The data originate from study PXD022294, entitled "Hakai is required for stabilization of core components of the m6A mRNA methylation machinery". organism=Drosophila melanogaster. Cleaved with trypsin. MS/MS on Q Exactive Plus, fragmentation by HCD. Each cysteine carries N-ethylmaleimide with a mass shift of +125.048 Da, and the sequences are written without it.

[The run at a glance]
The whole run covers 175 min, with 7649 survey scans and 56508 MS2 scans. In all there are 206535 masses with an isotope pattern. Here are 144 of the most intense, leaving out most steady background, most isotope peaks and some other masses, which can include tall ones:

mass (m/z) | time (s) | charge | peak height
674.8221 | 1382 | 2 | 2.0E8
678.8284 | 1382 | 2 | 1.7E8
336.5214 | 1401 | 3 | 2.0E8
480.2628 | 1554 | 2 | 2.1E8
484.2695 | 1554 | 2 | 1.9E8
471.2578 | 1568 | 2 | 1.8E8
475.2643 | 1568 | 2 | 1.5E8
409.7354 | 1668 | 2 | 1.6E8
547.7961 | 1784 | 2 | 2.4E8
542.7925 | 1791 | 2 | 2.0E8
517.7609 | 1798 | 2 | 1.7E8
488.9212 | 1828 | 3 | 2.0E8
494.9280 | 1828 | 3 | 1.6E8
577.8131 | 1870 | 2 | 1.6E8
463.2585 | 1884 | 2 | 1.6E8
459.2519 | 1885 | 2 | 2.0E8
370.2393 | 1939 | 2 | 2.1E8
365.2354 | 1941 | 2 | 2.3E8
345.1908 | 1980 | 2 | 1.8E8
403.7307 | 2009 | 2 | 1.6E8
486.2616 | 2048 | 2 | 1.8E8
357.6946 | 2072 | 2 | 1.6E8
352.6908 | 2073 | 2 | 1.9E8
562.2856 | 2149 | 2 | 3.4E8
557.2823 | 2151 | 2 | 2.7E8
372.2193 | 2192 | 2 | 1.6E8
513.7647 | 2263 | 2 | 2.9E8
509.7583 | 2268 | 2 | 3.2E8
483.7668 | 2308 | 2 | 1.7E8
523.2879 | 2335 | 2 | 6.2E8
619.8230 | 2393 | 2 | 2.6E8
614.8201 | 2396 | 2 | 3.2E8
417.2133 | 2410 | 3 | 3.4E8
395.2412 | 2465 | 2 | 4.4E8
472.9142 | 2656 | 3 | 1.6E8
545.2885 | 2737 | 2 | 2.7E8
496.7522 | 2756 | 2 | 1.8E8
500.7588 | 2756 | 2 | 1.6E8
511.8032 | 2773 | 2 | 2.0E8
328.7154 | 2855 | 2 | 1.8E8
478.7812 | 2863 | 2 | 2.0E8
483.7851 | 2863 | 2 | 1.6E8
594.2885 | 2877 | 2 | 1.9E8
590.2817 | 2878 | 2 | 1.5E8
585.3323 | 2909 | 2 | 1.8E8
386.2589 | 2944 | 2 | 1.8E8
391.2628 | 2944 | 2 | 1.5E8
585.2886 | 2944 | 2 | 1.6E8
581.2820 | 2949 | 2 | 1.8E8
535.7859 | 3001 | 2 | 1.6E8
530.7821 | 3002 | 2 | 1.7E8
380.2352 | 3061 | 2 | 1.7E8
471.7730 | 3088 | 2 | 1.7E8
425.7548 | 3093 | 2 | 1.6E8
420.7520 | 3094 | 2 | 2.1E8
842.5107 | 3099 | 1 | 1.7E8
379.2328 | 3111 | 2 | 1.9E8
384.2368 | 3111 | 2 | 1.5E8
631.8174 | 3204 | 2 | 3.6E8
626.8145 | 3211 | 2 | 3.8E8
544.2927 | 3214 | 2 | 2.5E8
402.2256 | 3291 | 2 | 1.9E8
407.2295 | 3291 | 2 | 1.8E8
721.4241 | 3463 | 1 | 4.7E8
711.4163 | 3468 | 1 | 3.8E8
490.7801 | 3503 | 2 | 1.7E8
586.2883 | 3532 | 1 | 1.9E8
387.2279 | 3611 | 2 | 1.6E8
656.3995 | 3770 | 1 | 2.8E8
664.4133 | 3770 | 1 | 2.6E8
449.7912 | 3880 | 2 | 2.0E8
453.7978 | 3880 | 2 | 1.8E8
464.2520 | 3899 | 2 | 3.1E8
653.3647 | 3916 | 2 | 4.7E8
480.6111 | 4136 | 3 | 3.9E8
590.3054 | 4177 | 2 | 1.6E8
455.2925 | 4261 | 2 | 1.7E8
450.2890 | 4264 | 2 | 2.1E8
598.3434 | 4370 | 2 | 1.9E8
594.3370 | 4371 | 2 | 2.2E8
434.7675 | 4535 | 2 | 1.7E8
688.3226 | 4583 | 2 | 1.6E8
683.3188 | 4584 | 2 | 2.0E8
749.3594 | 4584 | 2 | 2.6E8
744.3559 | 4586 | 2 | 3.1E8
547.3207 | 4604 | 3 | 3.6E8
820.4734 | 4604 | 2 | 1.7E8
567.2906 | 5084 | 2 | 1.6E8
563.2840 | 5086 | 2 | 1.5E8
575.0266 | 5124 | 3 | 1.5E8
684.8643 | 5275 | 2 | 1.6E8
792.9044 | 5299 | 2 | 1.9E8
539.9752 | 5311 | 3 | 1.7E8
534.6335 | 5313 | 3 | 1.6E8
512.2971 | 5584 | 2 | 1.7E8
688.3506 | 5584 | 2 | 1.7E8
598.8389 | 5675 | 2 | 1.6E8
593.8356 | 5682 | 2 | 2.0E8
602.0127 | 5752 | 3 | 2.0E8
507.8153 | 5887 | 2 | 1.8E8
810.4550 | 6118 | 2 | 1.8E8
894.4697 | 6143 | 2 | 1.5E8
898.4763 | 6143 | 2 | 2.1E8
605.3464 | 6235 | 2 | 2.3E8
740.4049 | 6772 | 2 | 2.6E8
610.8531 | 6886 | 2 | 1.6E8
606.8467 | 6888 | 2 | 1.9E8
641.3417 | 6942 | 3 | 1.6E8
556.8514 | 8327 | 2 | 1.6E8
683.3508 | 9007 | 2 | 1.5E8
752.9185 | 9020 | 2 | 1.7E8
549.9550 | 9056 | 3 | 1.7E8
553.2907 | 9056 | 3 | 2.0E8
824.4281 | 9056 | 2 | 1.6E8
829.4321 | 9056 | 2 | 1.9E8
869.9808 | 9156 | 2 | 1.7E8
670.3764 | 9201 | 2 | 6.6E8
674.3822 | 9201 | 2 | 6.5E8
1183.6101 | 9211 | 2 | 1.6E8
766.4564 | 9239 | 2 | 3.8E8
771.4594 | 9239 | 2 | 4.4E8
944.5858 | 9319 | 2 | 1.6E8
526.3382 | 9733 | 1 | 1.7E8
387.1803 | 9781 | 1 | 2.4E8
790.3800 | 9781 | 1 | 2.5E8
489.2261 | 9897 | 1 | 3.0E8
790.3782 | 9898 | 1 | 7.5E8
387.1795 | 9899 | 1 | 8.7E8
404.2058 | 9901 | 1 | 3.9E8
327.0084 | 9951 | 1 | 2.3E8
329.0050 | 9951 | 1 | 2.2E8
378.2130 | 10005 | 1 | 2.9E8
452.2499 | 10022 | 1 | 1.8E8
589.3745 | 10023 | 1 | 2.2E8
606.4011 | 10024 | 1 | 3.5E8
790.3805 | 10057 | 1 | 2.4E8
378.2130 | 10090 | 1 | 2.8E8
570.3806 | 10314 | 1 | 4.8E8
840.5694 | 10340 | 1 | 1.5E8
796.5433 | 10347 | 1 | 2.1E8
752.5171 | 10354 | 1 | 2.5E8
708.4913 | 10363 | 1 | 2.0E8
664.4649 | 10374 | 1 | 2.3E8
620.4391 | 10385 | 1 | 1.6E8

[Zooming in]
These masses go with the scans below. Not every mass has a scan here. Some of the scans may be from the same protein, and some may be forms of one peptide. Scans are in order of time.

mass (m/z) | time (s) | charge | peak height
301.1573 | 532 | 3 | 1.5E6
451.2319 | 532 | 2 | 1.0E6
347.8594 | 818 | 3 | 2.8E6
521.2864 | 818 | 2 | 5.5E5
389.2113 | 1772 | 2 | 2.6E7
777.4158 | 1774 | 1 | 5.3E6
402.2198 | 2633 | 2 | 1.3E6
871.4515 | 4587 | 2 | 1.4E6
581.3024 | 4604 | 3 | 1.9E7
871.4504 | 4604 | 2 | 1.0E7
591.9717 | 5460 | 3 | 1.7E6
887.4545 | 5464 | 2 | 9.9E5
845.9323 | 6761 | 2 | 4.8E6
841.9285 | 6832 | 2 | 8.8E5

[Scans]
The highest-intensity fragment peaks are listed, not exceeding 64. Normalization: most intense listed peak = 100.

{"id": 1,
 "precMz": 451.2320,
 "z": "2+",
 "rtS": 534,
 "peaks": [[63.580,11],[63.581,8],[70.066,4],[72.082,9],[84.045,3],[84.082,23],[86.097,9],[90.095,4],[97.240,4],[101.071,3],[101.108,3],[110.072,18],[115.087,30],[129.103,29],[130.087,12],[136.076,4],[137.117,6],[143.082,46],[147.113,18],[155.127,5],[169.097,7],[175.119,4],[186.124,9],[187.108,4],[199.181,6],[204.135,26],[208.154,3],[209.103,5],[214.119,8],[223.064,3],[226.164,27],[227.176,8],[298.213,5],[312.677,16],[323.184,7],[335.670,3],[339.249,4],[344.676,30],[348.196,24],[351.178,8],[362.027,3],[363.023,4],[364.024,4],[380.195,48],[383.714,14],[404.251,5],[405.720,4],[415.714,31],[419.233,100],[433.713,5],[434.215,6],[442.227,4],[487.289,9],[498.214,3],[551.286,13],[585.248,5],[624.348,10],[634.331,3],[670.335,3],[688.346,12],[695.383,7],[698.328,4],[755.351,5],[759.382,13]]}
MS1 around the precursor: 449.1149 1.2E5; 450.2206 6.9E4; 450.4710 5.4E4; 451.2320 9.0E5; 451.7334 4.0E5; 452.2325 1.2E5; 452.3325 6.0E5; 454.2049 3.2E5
Best candidate: AAAHM(+15.99)SLGK
Posterior probability: 99%
From: protein-serine/threonine phosphatase (PpD3, Q9VH81)
Assignments:
| m/z | ion |
|---|---|
| 84.082 | Imm-K-NH3 |
| 86.097 | Imm-L/I |
| 101.108 | Imm-K |
| 110.072 | Imm-H |
| 115.087 | a2 |
| 129.103 | y1-H2O |
| 130.087 | y1-NH3 |
| 143.082 | b2 |
| 147.113 | y1 |
| 186.124 | a3 |
| 187.108 | y2-NH3 |
| 204.135 | y2 |
| 209.103 | int AH |
| 214.119 | b3 |
| 312.677 | y6-CH4SO 2+ |
| 323.184 | a4 |
| 335.670 | y6-H2O 2+ |
| 344.676 | y6 2+ |
| 348.196 | y7-CH4SO 2+ |
| 351.178 | b4 |
| 380.195 | y7 2+ |
| 383.714 | y8-CH4SO 2+ |
| 404.251 | y4 |
| 415.714 | y8 2+ |
| 419.233 | p-CH4SO 2+ |
| 434.215 | b5-CH4SO |
| 442.227 | p-H2O 2+ |
| 487.289 | y5-CH4SO |
| 498.214 | b5 |
| 551.286 | y5 |
| 585.248 | b6 |
| 624.348 | y6-CH4SO |
| 634.331 | b7-CH4SO |
| 670.335 | y6-H2O |
| 688.346 | y6 |
| 695.383 | y7-CH4SO |
| 698.328 | b7 |
| 755.351 | b8 |
| 759.382 | y7 |

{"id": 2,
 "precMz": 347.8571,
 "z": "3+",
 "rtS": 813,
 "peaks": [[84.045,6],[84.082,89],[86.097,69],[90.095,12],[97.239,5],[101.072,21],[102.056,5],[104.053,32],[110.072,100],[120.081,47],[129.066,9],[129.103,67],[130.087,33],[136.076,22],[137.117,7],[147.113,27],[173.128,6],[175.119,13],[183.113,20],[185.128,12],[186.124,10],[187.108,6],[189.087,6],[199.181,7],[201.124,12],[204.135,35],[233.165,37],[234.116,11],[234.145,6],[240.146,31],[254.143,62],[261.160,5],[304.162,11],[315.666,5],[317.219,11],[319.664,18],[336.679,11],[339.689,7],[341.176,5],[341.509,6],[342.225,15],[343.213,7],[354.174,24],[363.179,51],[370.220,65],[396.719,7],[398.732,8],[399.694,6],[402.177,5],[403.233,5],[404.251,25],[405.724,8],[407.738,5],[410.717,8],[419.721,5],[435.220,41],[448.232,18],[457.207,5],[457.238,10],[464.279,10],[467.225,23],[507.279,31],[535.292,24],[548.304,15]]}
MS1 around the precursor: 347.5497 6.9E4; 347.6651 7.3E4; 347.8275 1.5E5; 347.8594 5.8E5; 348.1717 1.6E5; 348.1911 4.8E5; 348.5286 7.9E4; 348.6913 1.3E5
Against scan 1, the neutral mass is about 140.10 Da heavier. The peaks in common include that scan's y1, y2 and y4.
Best candidate: RAAAHMSLGK
Posterior probability: 90%
From: protein-serine/threonine phosphatase (PpD3, Q9VH81)
Assignments:
| m/z | ion |
|---|---|
| 84.082 | Imm-K-NH3 |
| 86.097 | Imm-L/I |
| 104.053 | Imm-M |
| 110.072 | Imm-H |
| 129.103 | y1-H2O |
| 130.087 | y1-NH3 |
| 147.113 | y1 |
| 173.128 | int SL-CO |
| 183.113 | int SL-H2O |
| 186.124 | y2-H2O |
| 187.108 | y2-NH3 |
| 201.124 | int SL |
| 204.135 | y2 |
| 254.143 | b5 2+ |
| 317.219 | y3 |
| 319.664 | b6 2+ |
| 336.679 | y6 2+ |
| 342.225 | a4 |
| 354.174 | b7-H2O 2+ |
| 363.179 | b7 2+ |
| 370.220 | b4 |
| 404.251 | y4 |
| 410.717 | b8-H2O 2+ |
| 419.721 | b8 2+ |
| 448.232 | b9 2+ |
| 507.279 | b5 |
| 535.292 | y5 |

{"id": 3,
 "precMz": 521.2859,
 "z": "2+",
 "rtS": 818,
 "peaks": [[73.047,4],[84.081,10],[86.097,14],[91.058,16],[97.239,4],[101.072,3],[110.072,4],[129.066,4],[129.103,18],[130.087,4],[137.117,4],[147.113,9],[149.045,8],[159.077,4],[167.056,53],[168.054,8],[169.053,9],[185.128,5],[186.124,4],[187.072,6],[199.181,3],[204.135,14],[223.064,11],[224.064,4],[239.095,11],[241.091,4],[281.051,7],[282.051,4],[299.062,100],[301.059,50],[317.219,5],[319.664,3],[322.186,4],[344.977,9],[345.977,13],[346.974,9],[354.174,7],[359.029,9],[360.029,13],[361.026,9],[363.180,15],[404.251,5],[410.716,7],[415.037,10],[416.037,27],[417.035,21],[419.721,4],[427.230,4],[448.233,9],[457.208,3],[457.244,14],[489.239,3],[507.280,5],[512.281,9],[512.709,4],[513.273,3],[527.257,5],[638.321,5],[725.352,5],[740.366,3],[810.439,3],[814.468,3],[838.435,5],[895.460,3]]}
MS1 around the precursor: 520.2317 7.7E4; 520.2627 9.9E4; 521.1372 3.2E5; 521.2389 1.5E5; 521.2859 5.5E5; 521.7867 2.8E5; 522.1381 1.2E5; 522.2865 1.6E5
The same neutral mass as scan 2, in a different charge state and at about the same time. The peaks in common include scan 2's b6 2+, b7 2+, b8 2+, b9 2+, y1, y2, y3 and y4.
Best candidate: RAAAHMSLGK
Posterior probability: 99%
From: protein-serine/threonine phosphatase (PpD3, Q9VH81)
Assignments:
| m/z | ion |
|---|---|
| 84.081 | Imm-K-NH3 |
| 86.097 | Imm-L/I |
| 110.072 | Imm-H |
| 129.103 | y1-H2O |
| 130.087 | y1-NH3 |
| 147.113 | y1 |
| 186.124 | y2-H2O |
| 204.135 | y2 |
| 317.219 | y3 |
| 319.664 | b6 2+ |
| 354.174 | b7-H2O 2+ |
| 363.180 | b7 2+ |
| 404.251 | y4 |
| 410.716 | b8-H2O 2+ |
| 419.721 | b8 2+ |
| 448.233 | b9 2+ |
| 507.280 | b5 |
| 512.281 | p-H2O 2+ |
| 638.321 | b6 |
| 725.352 | b7 |
| 810.439 | a8 |
| 838.435 | b8 |
| 895.460 | b9 |

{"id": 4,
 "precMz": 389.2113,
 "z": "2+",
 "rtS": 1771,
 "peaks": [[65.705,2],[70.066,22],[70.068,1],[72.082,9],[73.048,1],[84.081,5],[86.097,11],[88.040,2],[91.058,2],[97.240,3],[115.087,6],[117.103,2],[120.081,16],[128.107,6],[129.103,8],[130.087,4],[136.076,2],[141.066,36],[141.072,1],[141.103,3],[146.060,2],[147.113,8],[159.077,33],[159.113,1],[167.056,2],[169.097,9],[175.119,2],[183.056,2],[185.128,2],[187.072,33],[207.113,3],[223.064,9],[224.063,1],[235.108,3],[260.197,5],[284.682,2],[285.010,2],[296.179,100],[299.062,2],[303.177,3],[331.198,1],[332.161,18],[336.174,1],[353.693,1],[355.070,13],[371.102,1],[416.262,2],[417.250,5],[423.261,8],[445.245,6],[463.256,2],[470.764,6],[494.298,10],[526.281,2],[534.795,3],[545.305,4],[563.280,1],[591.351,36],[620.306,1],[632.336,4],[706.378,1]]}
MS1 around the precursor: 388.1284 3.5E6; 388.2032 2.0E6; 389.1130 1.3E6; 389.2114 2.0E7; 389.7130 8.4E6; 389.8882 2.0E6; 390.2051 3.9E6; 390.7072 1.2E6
Best candidate: ADPAYLK
Posterior probability: 99%
From: protein-serine/threonine phosphatase (PpD3, Q9VH81)
Assignments:
| m/z | ion |
|---|---|
| 70.066 | Imm-P |
| 84.081 | Imm-K-NH3 |
| 86.097 | Imm-L/I |
| 88.040 | Imm-D |
| 129.103 | y1-H2O |
| 130.087 | y1-NH3 |
| 136.076 | Imm-Y |
| 141.103 | int PA-CO |
| 147.113 | y1 |
| 159.077 | a2 |
| 169.097 | int PA |
| 187.072 | b2 |
| 207.113 | int AY-CO |
| 235.108 | int AY |
| 260.197 | y2 |
| 296.179 | y5 2+ |
| 332.161 | int PAY |
| 353.693 | y6 2+ |
| 423.261 | y3 |
| 445.245 | int PAYL |
| 494.298 | y4 |
| 591.351 | y5 |
| 706.378 | y6 |

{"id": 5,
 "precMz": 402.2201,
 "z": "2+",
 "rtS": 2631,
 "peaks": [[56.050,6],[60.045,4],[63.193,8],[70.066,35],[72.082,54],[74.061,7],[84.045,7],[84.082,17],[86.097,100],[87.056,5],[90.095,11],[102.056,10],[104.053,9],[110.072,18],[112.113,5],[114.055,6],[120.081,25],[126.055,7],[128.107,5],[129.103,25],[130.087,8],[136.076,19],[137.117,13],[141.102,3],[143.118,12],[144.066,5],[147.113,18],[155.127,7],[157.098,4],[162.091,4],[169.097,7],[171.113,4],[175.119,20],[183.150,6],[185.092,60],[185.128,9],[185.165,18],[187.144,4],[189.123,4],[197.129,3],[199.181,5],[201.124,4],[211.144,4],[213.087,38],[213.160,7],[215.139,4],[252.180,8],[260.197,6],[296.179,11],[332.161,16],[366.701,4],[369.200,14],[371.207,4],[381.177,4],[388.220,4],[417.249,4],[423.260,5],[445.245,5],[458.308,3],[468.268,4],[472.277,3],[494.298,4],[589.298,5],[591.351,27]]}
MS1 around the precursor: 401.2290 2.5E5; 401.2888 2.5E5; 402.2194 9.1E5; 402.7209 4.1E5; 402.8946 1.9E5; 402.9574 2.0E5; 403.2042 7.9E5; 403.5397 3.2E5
Compared with scan 4, the neutral mass is about 26.02 Da heavier. Recurring here: scan 4's y1, y2, y3, y4, y5 and y5 2+. Moved by the same mass: scan 4's b2 to 213.087.
Best candidate: (+26.02)-ADPAYLK
Posterior probability: 80%
Runners-up: something unlisted, 20%
From: protein-serine/threonine phosphatase (PpD3, Q9VH81), if the peptide is right
Assignments:
| m/z | ion |
|---|---|
| 70.066 | Imm-P |
| 84.082 | Imm-K-NH3 |
| 86.097 | Imm-L/I |
| 129.103 | y1-H2O |
| 130.087 | y1-NH3 |
| 136.076 | Imm-Y |
| 141.102 | int PA-CO |
| 147.113 | y1 |
| 169.097 | int PA |
| 185.092 | a2 |
| 213.087 | b2 |
| 260.197 | y2 |
| 296.179 | y5 2+ |
| 332.161 | int PAY |
| 381.177 | b4 |
| 423.260 | y3 |
| 445.245 | int PAYL |
| 494.298 | y4 |
| 591.351 | y5 |

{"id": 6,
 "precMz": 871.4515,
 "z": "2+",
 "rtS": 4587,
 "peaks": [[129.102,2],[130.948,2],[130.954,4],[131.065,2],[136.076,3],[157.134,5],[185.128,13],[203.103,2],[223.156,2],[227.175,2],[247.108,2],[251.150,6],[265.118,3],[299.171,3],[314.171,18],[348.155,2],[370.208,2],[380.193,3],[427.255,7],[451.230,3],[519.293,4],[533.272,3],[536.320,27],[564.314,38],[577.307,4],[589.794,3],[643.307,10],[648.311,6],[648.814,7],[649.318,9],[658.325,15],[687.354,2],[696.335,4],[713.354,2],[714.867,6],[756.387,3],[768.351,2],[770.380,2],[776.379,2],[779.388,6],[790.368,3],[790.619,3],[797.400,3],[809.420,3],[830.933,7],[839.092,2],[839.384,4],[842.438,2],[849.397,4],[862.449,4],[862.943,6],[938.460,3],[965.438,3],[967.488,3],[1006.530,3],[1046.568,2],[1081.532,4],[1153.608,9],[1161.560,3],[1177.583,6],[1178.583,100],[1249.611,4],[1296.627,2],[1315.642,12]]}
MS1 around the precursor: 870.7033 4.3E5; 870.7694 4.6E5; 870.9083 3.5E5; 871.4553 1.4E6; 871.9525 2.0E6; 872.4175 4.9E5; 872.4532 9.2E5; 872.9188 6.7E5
Best candidate: AIELHPNSAIYYANR(+10.01)
Posterior probability: 99%
From: protein-serine/threonine phosphatase (PpD3, Q9VH81)
Assignments:
| m/z | ion |
|---|---|
| 136.076 | Imm-Y |
| 157.134 | a2 |
| 185.128 | b2 |
| 223.156 | int LH-CO |
| 251.150 | int LH |
| 299.171 | y2 |
| 314.171 | b3 |
| 370.208 | y3 |
| 380.193 | int ELH |
| 427.255 | b4 |
| 533.272 | y4 |
| 536.320 | a5 |
| 564.314 | b5 |
| 589.794 | y10 2+ |
| 649.318 | y11-H2O 2+ |
| 658.325 | y11 2+ |
| 696.335 | y5 |
| 714.867 | y12 2+ |
| 770.380 | b14-H2O 2+ |
| 779.388 | b14 2+ |
| 809.420 | y6 |
| 862.449 | b8 |
| 862.943 | p-NH3 2+ |
| 967.488 | y8 |
| 1046.568 | b10 |
| 1081.532 | y9 |
| 1161.560 | y10-NH3 |
| 1178.583 | y10 |
| 1315.642 | y11 |

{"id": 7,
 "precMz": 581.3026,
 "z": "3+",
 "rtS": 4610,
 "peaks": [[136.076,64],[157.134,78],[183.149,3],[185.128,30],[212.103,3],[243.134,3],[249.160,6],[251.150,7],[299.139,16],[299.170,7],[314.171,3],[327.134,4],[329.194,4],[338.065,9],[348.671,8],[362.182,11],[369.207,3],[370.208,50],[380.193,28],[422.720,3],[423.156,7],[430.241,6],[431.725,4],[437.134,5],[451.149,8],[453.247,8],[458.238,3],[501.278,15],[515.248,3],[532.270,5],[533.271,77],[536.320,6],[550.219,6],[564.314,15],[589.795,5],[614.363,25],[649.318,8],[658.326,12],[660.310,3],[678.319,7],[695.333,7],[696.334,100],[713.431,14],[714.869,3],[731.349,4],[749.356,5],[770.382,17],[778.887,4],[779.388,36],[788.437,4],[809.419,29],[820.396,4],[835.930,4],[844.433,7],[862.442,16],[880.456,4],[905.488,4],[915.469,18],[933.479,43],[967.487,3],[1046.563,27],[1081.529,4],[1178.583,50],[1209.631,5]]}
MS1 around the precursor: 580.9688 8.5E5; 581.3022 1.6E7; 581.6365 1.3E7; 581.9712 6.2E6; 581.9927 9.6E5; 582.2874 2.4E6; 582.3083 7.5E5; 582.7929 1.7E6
Same neutral mass as scan 6, in a different charge state and at about the same time. Recurring here: scan 6's y5, y6, y8, y9, y10, y10 2+, y11 2+ and y12 2+.
Best candidate: AIELHPNSAIYYANR(+10.01)
Posterior probability: 99%
From: protein-serine/threonine phosphatase (PpD3, Q9VH81)
Assignments:
| m/z | ion |
|---|---|
| 136.076 | Imm-Y |
| 157.134 | a2 |
| 185.128 | b2 |
| 212.103 | int PN |
| 243.134 | int IE |
| 251.150 | int LH |
| 299.139 | int YY-CO |
| 299.170 | y2 |
| 314.171 | b3 |
| 327.134 | int YY |
| 348.671 | y5 2+ |
| 362.182 | int ELH-H2O |
| 370.208 | y3 |
| 380.193 | int ELH |
| 422.720 | b8-H2O 2+ |
| 431.725 | b8 2+ |
| 458.238 | b9-H2O 2+ |
| 533.271 | y4 |
| 536.320 | a5 |
| 564.314 | b5 |
| 589.795 | y10 2+ |
| 649.318 | y11-H2O 2+ |
| 658.326 | y11 2+ |
| 696.334 | y5 |
| 714.869 | y12 2+ |
| 770.382 | b14-H2O 2+ |
| 779.388 | b14 2+ |
| 809.419 | y6 |
| 835.930 | y14 2+ |
| 844.433 | b8-H2O |
| 862.442 | b8 |
| 880.456 | y7 |
| 905.488 | a9 |
| 915.469 | b9-H2O |
| 933.479 | b9 |
| 967.487 | y8 |
| 1046.563 | b10 |
| 1081.529 | y9 |
| 1178.583 | y10 |
| 1209.631 | b11 |

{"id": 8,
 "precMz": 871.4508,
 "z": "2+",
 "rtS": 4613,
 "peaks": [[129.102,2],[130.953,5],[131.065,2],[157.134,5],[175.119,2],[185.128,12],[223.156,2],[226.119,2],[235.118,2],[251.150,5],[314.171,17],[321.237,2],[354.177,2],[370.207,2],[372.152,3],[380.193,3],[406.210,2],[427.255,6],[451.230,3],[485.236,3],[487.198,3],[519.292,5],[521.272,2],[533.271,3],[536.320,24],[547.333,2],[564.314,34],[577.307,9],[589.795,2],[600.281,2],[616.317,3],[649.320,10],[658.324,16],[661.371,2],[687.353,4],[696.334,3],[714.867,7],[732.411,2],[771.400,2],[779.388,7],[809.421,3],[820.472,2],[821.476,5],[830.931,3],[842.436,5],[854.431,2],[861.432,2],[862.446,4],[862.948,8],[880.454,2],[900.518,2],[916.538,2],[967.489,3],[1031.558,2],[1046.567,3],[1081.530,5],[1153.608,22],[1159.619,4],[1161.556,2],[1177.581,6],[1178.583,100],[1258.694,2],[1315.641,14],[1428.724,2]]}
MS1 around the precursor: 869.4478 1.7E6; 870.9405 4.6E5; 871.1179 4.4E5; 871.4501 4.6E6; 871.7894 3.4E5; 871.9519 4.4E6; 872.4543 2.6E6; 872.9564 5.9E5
The same neutral mass as scan 7, at another charge and at about the same time. Recurring here: scan 7's y6, y7, y8, y9, y10, y10 2+, y11 2+ and y12 2+.
Best candidate: AIELHPNSAIYYANR(+10.01)
Posterior probability: 99%
From: protein-serine/threonine phosphatase (PpD3, Q9VH81)
Assignments:
| m/z | ion |
|---|---|
| 157.134 | a2 |
| 185.128 | b2 |
| 223.156 | int LH-CO |
| 235.118 | int HP |
| 251.150 | int LH |
| 314.171 | b3 |
| 370.207 | y3 |
| 380.193 | int ELH |
| 427.255 | b4 |
| 533.271 | y4 |
| 536.320 | a5 |
| 564.314 | b5 |
| 589.795 | y10 2+ |
| 649.320 | y11-H2O 2+ |
| 658.324 | y11 2+ |
| 661.371 | b6 |
| 696.334 | y5 |
| 714.867 | y12 2+ |
| 779.388 | b14 2+ |
| 809.421 | y6 |
| 862.446 | b8 |
| 880.454 | y7 |
| 967.489 | y8 |
| 1046.567 | b10 |
| 1081.530 | y9 |
| 1161.556 | y10-NH3 |
| 1178.583 | y10 |
| 1315.641 | y11 |
| 1428.724 | y12 |

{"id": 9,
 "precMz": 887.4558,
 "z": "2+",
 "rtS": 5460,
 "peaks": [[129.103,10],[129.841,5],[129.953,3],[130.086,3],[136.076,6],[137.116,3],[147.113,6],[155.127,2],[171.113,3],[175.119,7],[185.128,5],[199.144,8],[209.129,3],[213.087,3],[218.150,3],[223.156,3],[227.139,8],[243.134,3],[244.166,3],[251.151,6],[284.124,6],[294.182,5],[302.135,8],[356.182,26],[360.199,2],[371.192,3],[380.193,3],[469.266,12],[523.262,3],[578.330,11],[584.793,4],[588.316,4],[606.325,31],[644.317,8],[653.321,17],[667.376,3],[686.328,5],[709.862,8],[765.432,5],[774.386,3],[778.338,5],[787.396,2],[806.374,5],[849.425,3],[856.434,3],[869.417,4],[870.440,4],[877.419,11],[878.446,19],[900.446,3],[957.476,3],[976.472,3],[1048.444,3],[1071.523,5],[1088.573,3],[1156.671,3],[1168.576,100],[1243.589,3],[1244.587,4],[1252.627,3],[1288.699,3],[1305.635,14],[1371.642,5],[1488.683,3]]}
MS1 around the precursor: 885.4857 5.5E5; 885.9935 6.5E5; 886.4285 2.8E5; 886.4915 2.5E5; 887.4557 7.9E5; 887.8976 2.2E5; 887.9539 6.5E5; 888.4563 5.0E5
Best candidate: (+42.01)-AIELHPNSAIYYANR
Posterior probability: 85%
Runners-up: something unlisted, 15%
From: protein-serine/threonine phosphatase (PpD3, Q9VH81)
Assignments:
| m/z | ion |
|---|---|
| 136.076 | Imm-Y |
| 175.119 | y1 |
| 185.128 | int AI |
| 199.144 | a2 |
| 209.129 | b2-H2O |
| 223.156 | int LH-CO |
| 227.139 | b2 |
| 243.134 | int IE |
| 251.151 | int LH |
| 356.182 | b3 |
| 360.199 | y3 |
| 380.193 | int ELH |
| 469.266 | b4 |
| 523.262 | y4 |
| 578.330 | a5 |
| 584.793 | y10 2+ |
| 588.316 | b5-H2O |
| 606.325 | b5 |
| 644.317 | y11-H2O 2+ |
| 653.321 | y11 2+ |
| 686.328 | y5 |
| 709.862 | y12 2+ |
| 774.386 | y13 2+ |
| 870.440 | y7 |
| 878.446 | p-H2O 2+ |
| 957.476 | y8 |
| 1071.523 | y9 |
| 1088.573 | b10 |
| 1168.576 | y10 |
| 1305.635 | y11 |

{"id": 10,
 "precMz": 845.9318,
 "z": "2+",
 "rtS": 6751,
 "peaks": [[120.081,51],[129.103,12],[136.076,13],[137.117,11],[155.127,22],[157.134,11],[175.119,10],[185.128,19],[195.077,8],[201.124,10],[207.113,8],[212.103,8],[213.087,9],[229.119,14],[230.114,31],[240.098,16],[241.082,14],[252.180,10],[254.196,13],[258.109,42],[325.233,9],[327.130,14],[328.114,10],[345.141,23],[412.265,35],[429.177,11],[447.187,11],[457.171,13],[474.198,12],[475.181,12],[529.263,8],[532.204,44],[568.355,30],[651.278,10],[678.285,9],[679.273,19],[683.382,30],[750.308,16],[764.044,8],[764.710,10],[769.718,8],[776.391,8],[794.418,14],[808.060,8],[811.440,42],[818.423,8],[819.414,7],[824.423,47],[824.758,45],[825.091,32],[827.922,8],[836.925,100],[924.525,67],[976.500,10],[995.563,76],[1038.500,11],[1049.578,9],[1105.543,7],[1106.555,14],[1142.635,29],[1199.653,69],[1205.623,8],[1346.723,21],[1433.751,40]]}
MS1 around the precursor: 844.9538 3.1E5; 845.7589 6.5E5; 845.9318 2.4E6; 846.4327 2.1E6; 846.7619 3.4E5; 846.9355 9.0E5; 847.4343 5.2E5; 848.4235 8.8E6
Best candidate: QESFGFALQDGVSAVK(+8.01)
Posterior probability: 99%
From: protein-serine/threonine phosphatase (PpD3, Q9VH81)
Assignments:
| m/z | ion |
|---|---|
| 120.081 | Imm-F |
| 137.117 | y1-H2O |
| 155.127 | y1 |
| 157.134 | int AL-CO |
| 185.128 | int AL |
| 230.114 | a2 |
| 240.098 | b2-H2O |
| 241.082 | b2-NH3 |
| 254.196 | y2 |
| 258.109 | b2 |
| 325.233 | y3 |
| 327.130 | b3-H2O |
| 328.114 | b3-NH3 |
| 345.141 | b3 |
| 412.265 | y4 |
| 474.198 | b4-H2O |
| 475.181 | b4-NH3 |
| 532.204 | b5-NH3 |
| 568.355 | y6 |
| 678.285 | b6-H2O |
| 679.273 | b6-NH3 |
| 683.382 | y7 |
| 750.308 | b7-NH3 |
| 794.418 | y8-NH3 |
| 811.440 | y8 |
| 836.925 | p-H2O 2+ |
| 924.525 | y9 |
| 995.563 | y10 |
| 1142.635 | y11 |
| 1199.653 | y12 |
| 1346.723 | y13 |
| 1433.751 | y14 |

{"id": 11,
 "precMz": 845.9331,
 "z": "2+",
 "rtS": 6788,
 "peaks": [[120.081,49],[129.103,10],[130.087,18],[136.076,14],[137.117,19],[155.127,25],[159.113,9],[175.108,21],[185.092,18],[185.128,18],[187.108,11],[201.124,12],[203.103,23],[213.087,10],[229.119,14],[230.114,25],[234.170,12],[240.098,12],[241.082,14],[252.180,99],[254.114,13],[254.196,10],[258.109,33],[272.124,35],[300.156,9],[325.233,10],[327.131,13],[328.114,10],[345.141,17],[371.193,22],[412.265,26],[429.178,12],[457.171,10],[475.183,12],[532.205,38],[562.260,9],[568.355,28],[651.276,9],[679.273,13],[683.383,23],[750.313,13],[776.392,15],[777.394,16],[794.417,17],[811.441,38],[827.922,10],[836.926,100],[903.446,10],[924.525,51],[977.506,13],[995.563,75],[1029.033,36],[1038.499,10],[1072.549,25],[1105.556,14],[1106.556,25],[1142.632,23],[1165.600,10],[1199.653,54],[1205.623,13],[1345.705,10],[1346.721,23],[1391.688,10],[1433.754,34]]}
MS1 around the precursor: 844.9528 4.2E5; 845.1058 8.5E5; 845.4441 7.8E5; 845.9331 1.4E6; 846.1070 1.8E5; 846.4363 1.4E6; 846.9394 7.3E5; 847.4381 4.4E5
Same precursor as scan 10. The peaks in common include scan 10's y7, y8, y9, y10, y11, y12, y13 and y14.
Best candidate: QESFGFALQDGVSAVK(+8.01)
Posterior probability: 99%
From: protein-serine/threonine phosphatase (PpD3, Q9VH81)
Assignments:
| m/z | ion |
|---|---|
| 120.081 | Imm-F |
| 137.117 | y1-H2O |
| 155.127 | y1 |
| 159.113 | int VS-CO |
| 185.128 | int AL |
| 187.108 | int VS |
| 230.114 | a2 |
| 240.098 | b2-H2O |
| 241.082 | b2-NH3 |
| 254.196 | y2 |
| 258.109 | b2 |
| 272.124 | int DGV |
| 325.233 | y3 |
| 327.131 | b3-H2O |
| 328.114 | b3-NH3 |
| 345.141 | b3 |
| 412.265 | y4 |
| 475.183 | b4-NH3 |
| 532.205 | b5-NH3 |
| 568.355 | y6 |
| 679.273 | b6-NH3 |
| 683.383 | y7 |
| 750.313 | b7-NH3 |
| 794.417 | y8-NH3 |
| 811.441 | y8 |
| 836.926 | p-H2O 2+ |
| 924.525 | y9 |
| 995.563 | y10 |
| 1142.632 | y11 |
| 1199.653 | y12 |
| 1346.721 | y13 |
| 1433.754 | y14 |

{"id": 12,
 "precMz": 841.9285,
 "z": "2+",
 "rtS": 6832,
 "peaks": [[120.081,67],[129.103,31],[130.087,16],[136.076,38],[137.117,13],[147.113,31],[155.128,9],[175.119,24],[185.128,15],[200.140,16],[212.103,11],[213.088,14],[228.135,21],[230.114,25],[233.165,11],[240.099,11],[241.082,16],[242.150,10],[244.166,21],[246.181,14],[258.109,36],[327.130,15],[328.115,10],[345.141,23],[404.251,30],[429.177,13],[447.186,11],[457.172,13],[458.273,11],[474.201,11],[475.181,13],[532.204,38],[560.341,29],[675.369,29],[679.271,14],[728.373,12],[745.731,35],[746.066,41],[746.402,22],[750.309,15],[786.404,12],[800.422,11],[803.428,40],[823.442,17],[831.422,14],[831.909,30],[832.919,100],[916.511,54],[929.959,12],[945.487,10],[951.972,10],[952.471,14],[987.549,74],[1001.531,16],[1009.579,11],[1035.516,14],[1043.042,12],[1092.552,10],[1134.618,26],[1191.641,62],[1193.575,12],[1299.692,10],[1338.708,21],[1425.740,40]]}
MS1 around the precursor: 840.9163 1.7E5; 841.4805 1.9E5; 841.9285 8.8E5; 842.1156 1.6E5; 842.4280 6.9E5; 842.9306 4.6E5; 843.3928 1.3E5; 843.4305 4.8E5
Compared with scan 10, this peptide measures about 8.01 Da lighter. The peaks in common include that scan's b2 and b3. Moved by the same mass: scan 10's y4 to 404.251, y6 to 560.341, y7 to 675.369, y8 to 803.428, y9 to 916.511.
Best candidate: QESFGFALQDGVSAVK
Posterior probability: 99%
From: protein-serine/threonine phosphatase (PpD3, Q9VH81)
Assignments:
| m/z | ion |
|---|---|
| 120.081 | Imm-F |
| 129.103 | y1-H2O |
| 130.087 | y1-NH3 |
| 147.113 | y1 |
| 185.128 | int AL |
| 230.114 | a2 |
| 240.099 | b2-H2O |
| 241.082 | b2-NH3 |
| 242.150 | int LQ |
| 246.181 | y2 |
| 258.109 | b2 |
| 327.130 | b3-H2O |
| 328.115 | b3-NH3 |
| 345.141 | b3 |
| 404.251 | y4 |
| 474.201 | b4-H2O |
| 475.181 | b4-NH3 |
| 532.204 | b5-NH3 |
| 560.341 | y6 |
| 675.369 | y7 |
| 679.271 | b6-NH3 |
| 750.309 | b7-NH3 |
| 786.404 | y8-NH3 |
| 803.428 | y8 |
| 832.919 | p-H2O 2+ |
| 916.511 | y9 |
| 987.549 | y10 |
| 1134.618 | y11 |
| 1191.641 | y12 |
| 1338.708 | y13 |
| 1425.740 | y14 |

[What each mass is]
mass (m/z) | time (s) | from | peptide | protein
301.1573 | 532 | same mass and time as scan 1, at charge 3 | AAAHM(+15.99)SLGK | PpD3
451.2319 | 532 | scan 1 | AAAHM(+15.99)SLGK | PpD3
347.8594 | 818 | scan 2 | RAAAHMSLGK | PpD3
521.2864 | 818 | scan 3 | RAAAHMSLGK | PpD3
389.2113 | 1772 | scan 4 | ADPAYLK | PpD3
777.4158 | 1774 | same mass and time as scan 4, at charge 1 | ADPAYLK | PpD3
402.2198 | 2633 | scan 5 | (+26.02)-ADPAYLK (uncertain) | PpD3, if the peptide is right
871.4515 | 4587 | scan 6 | AIELHPNSAIYYANR(+10.01) | PpD3
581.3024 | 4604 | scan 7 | AIELHPNSAIYYANR(+10.01) | PpD3
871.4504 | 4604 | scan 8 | AIELHPNSAIYYANR(+10.01) | PpD3
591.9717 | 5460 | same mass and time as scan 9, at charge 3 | (+42.01)-AIELHPNSAIYYANR | PpD3
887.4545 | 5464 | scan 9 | (+42.01)-AIELHPNSAIYYANR | PpD3
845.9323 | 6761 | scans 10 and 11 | QESFGFALQDGVSAVK(+8.01) | PpD3
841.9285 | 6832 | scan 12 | QESFGFALQDGVSAVK | PpD3

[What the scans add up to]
- Scans 1, 2, 3, 4, 6, 7, 8, 9, 10, 11 and 12: 5 peptides of protein-serine/threonine phosphatase (PpD3, Q9VH81). These scans cover residues 75-89, 96-118 and 123-132 of its 520 residues. Scan 5 may belong here too.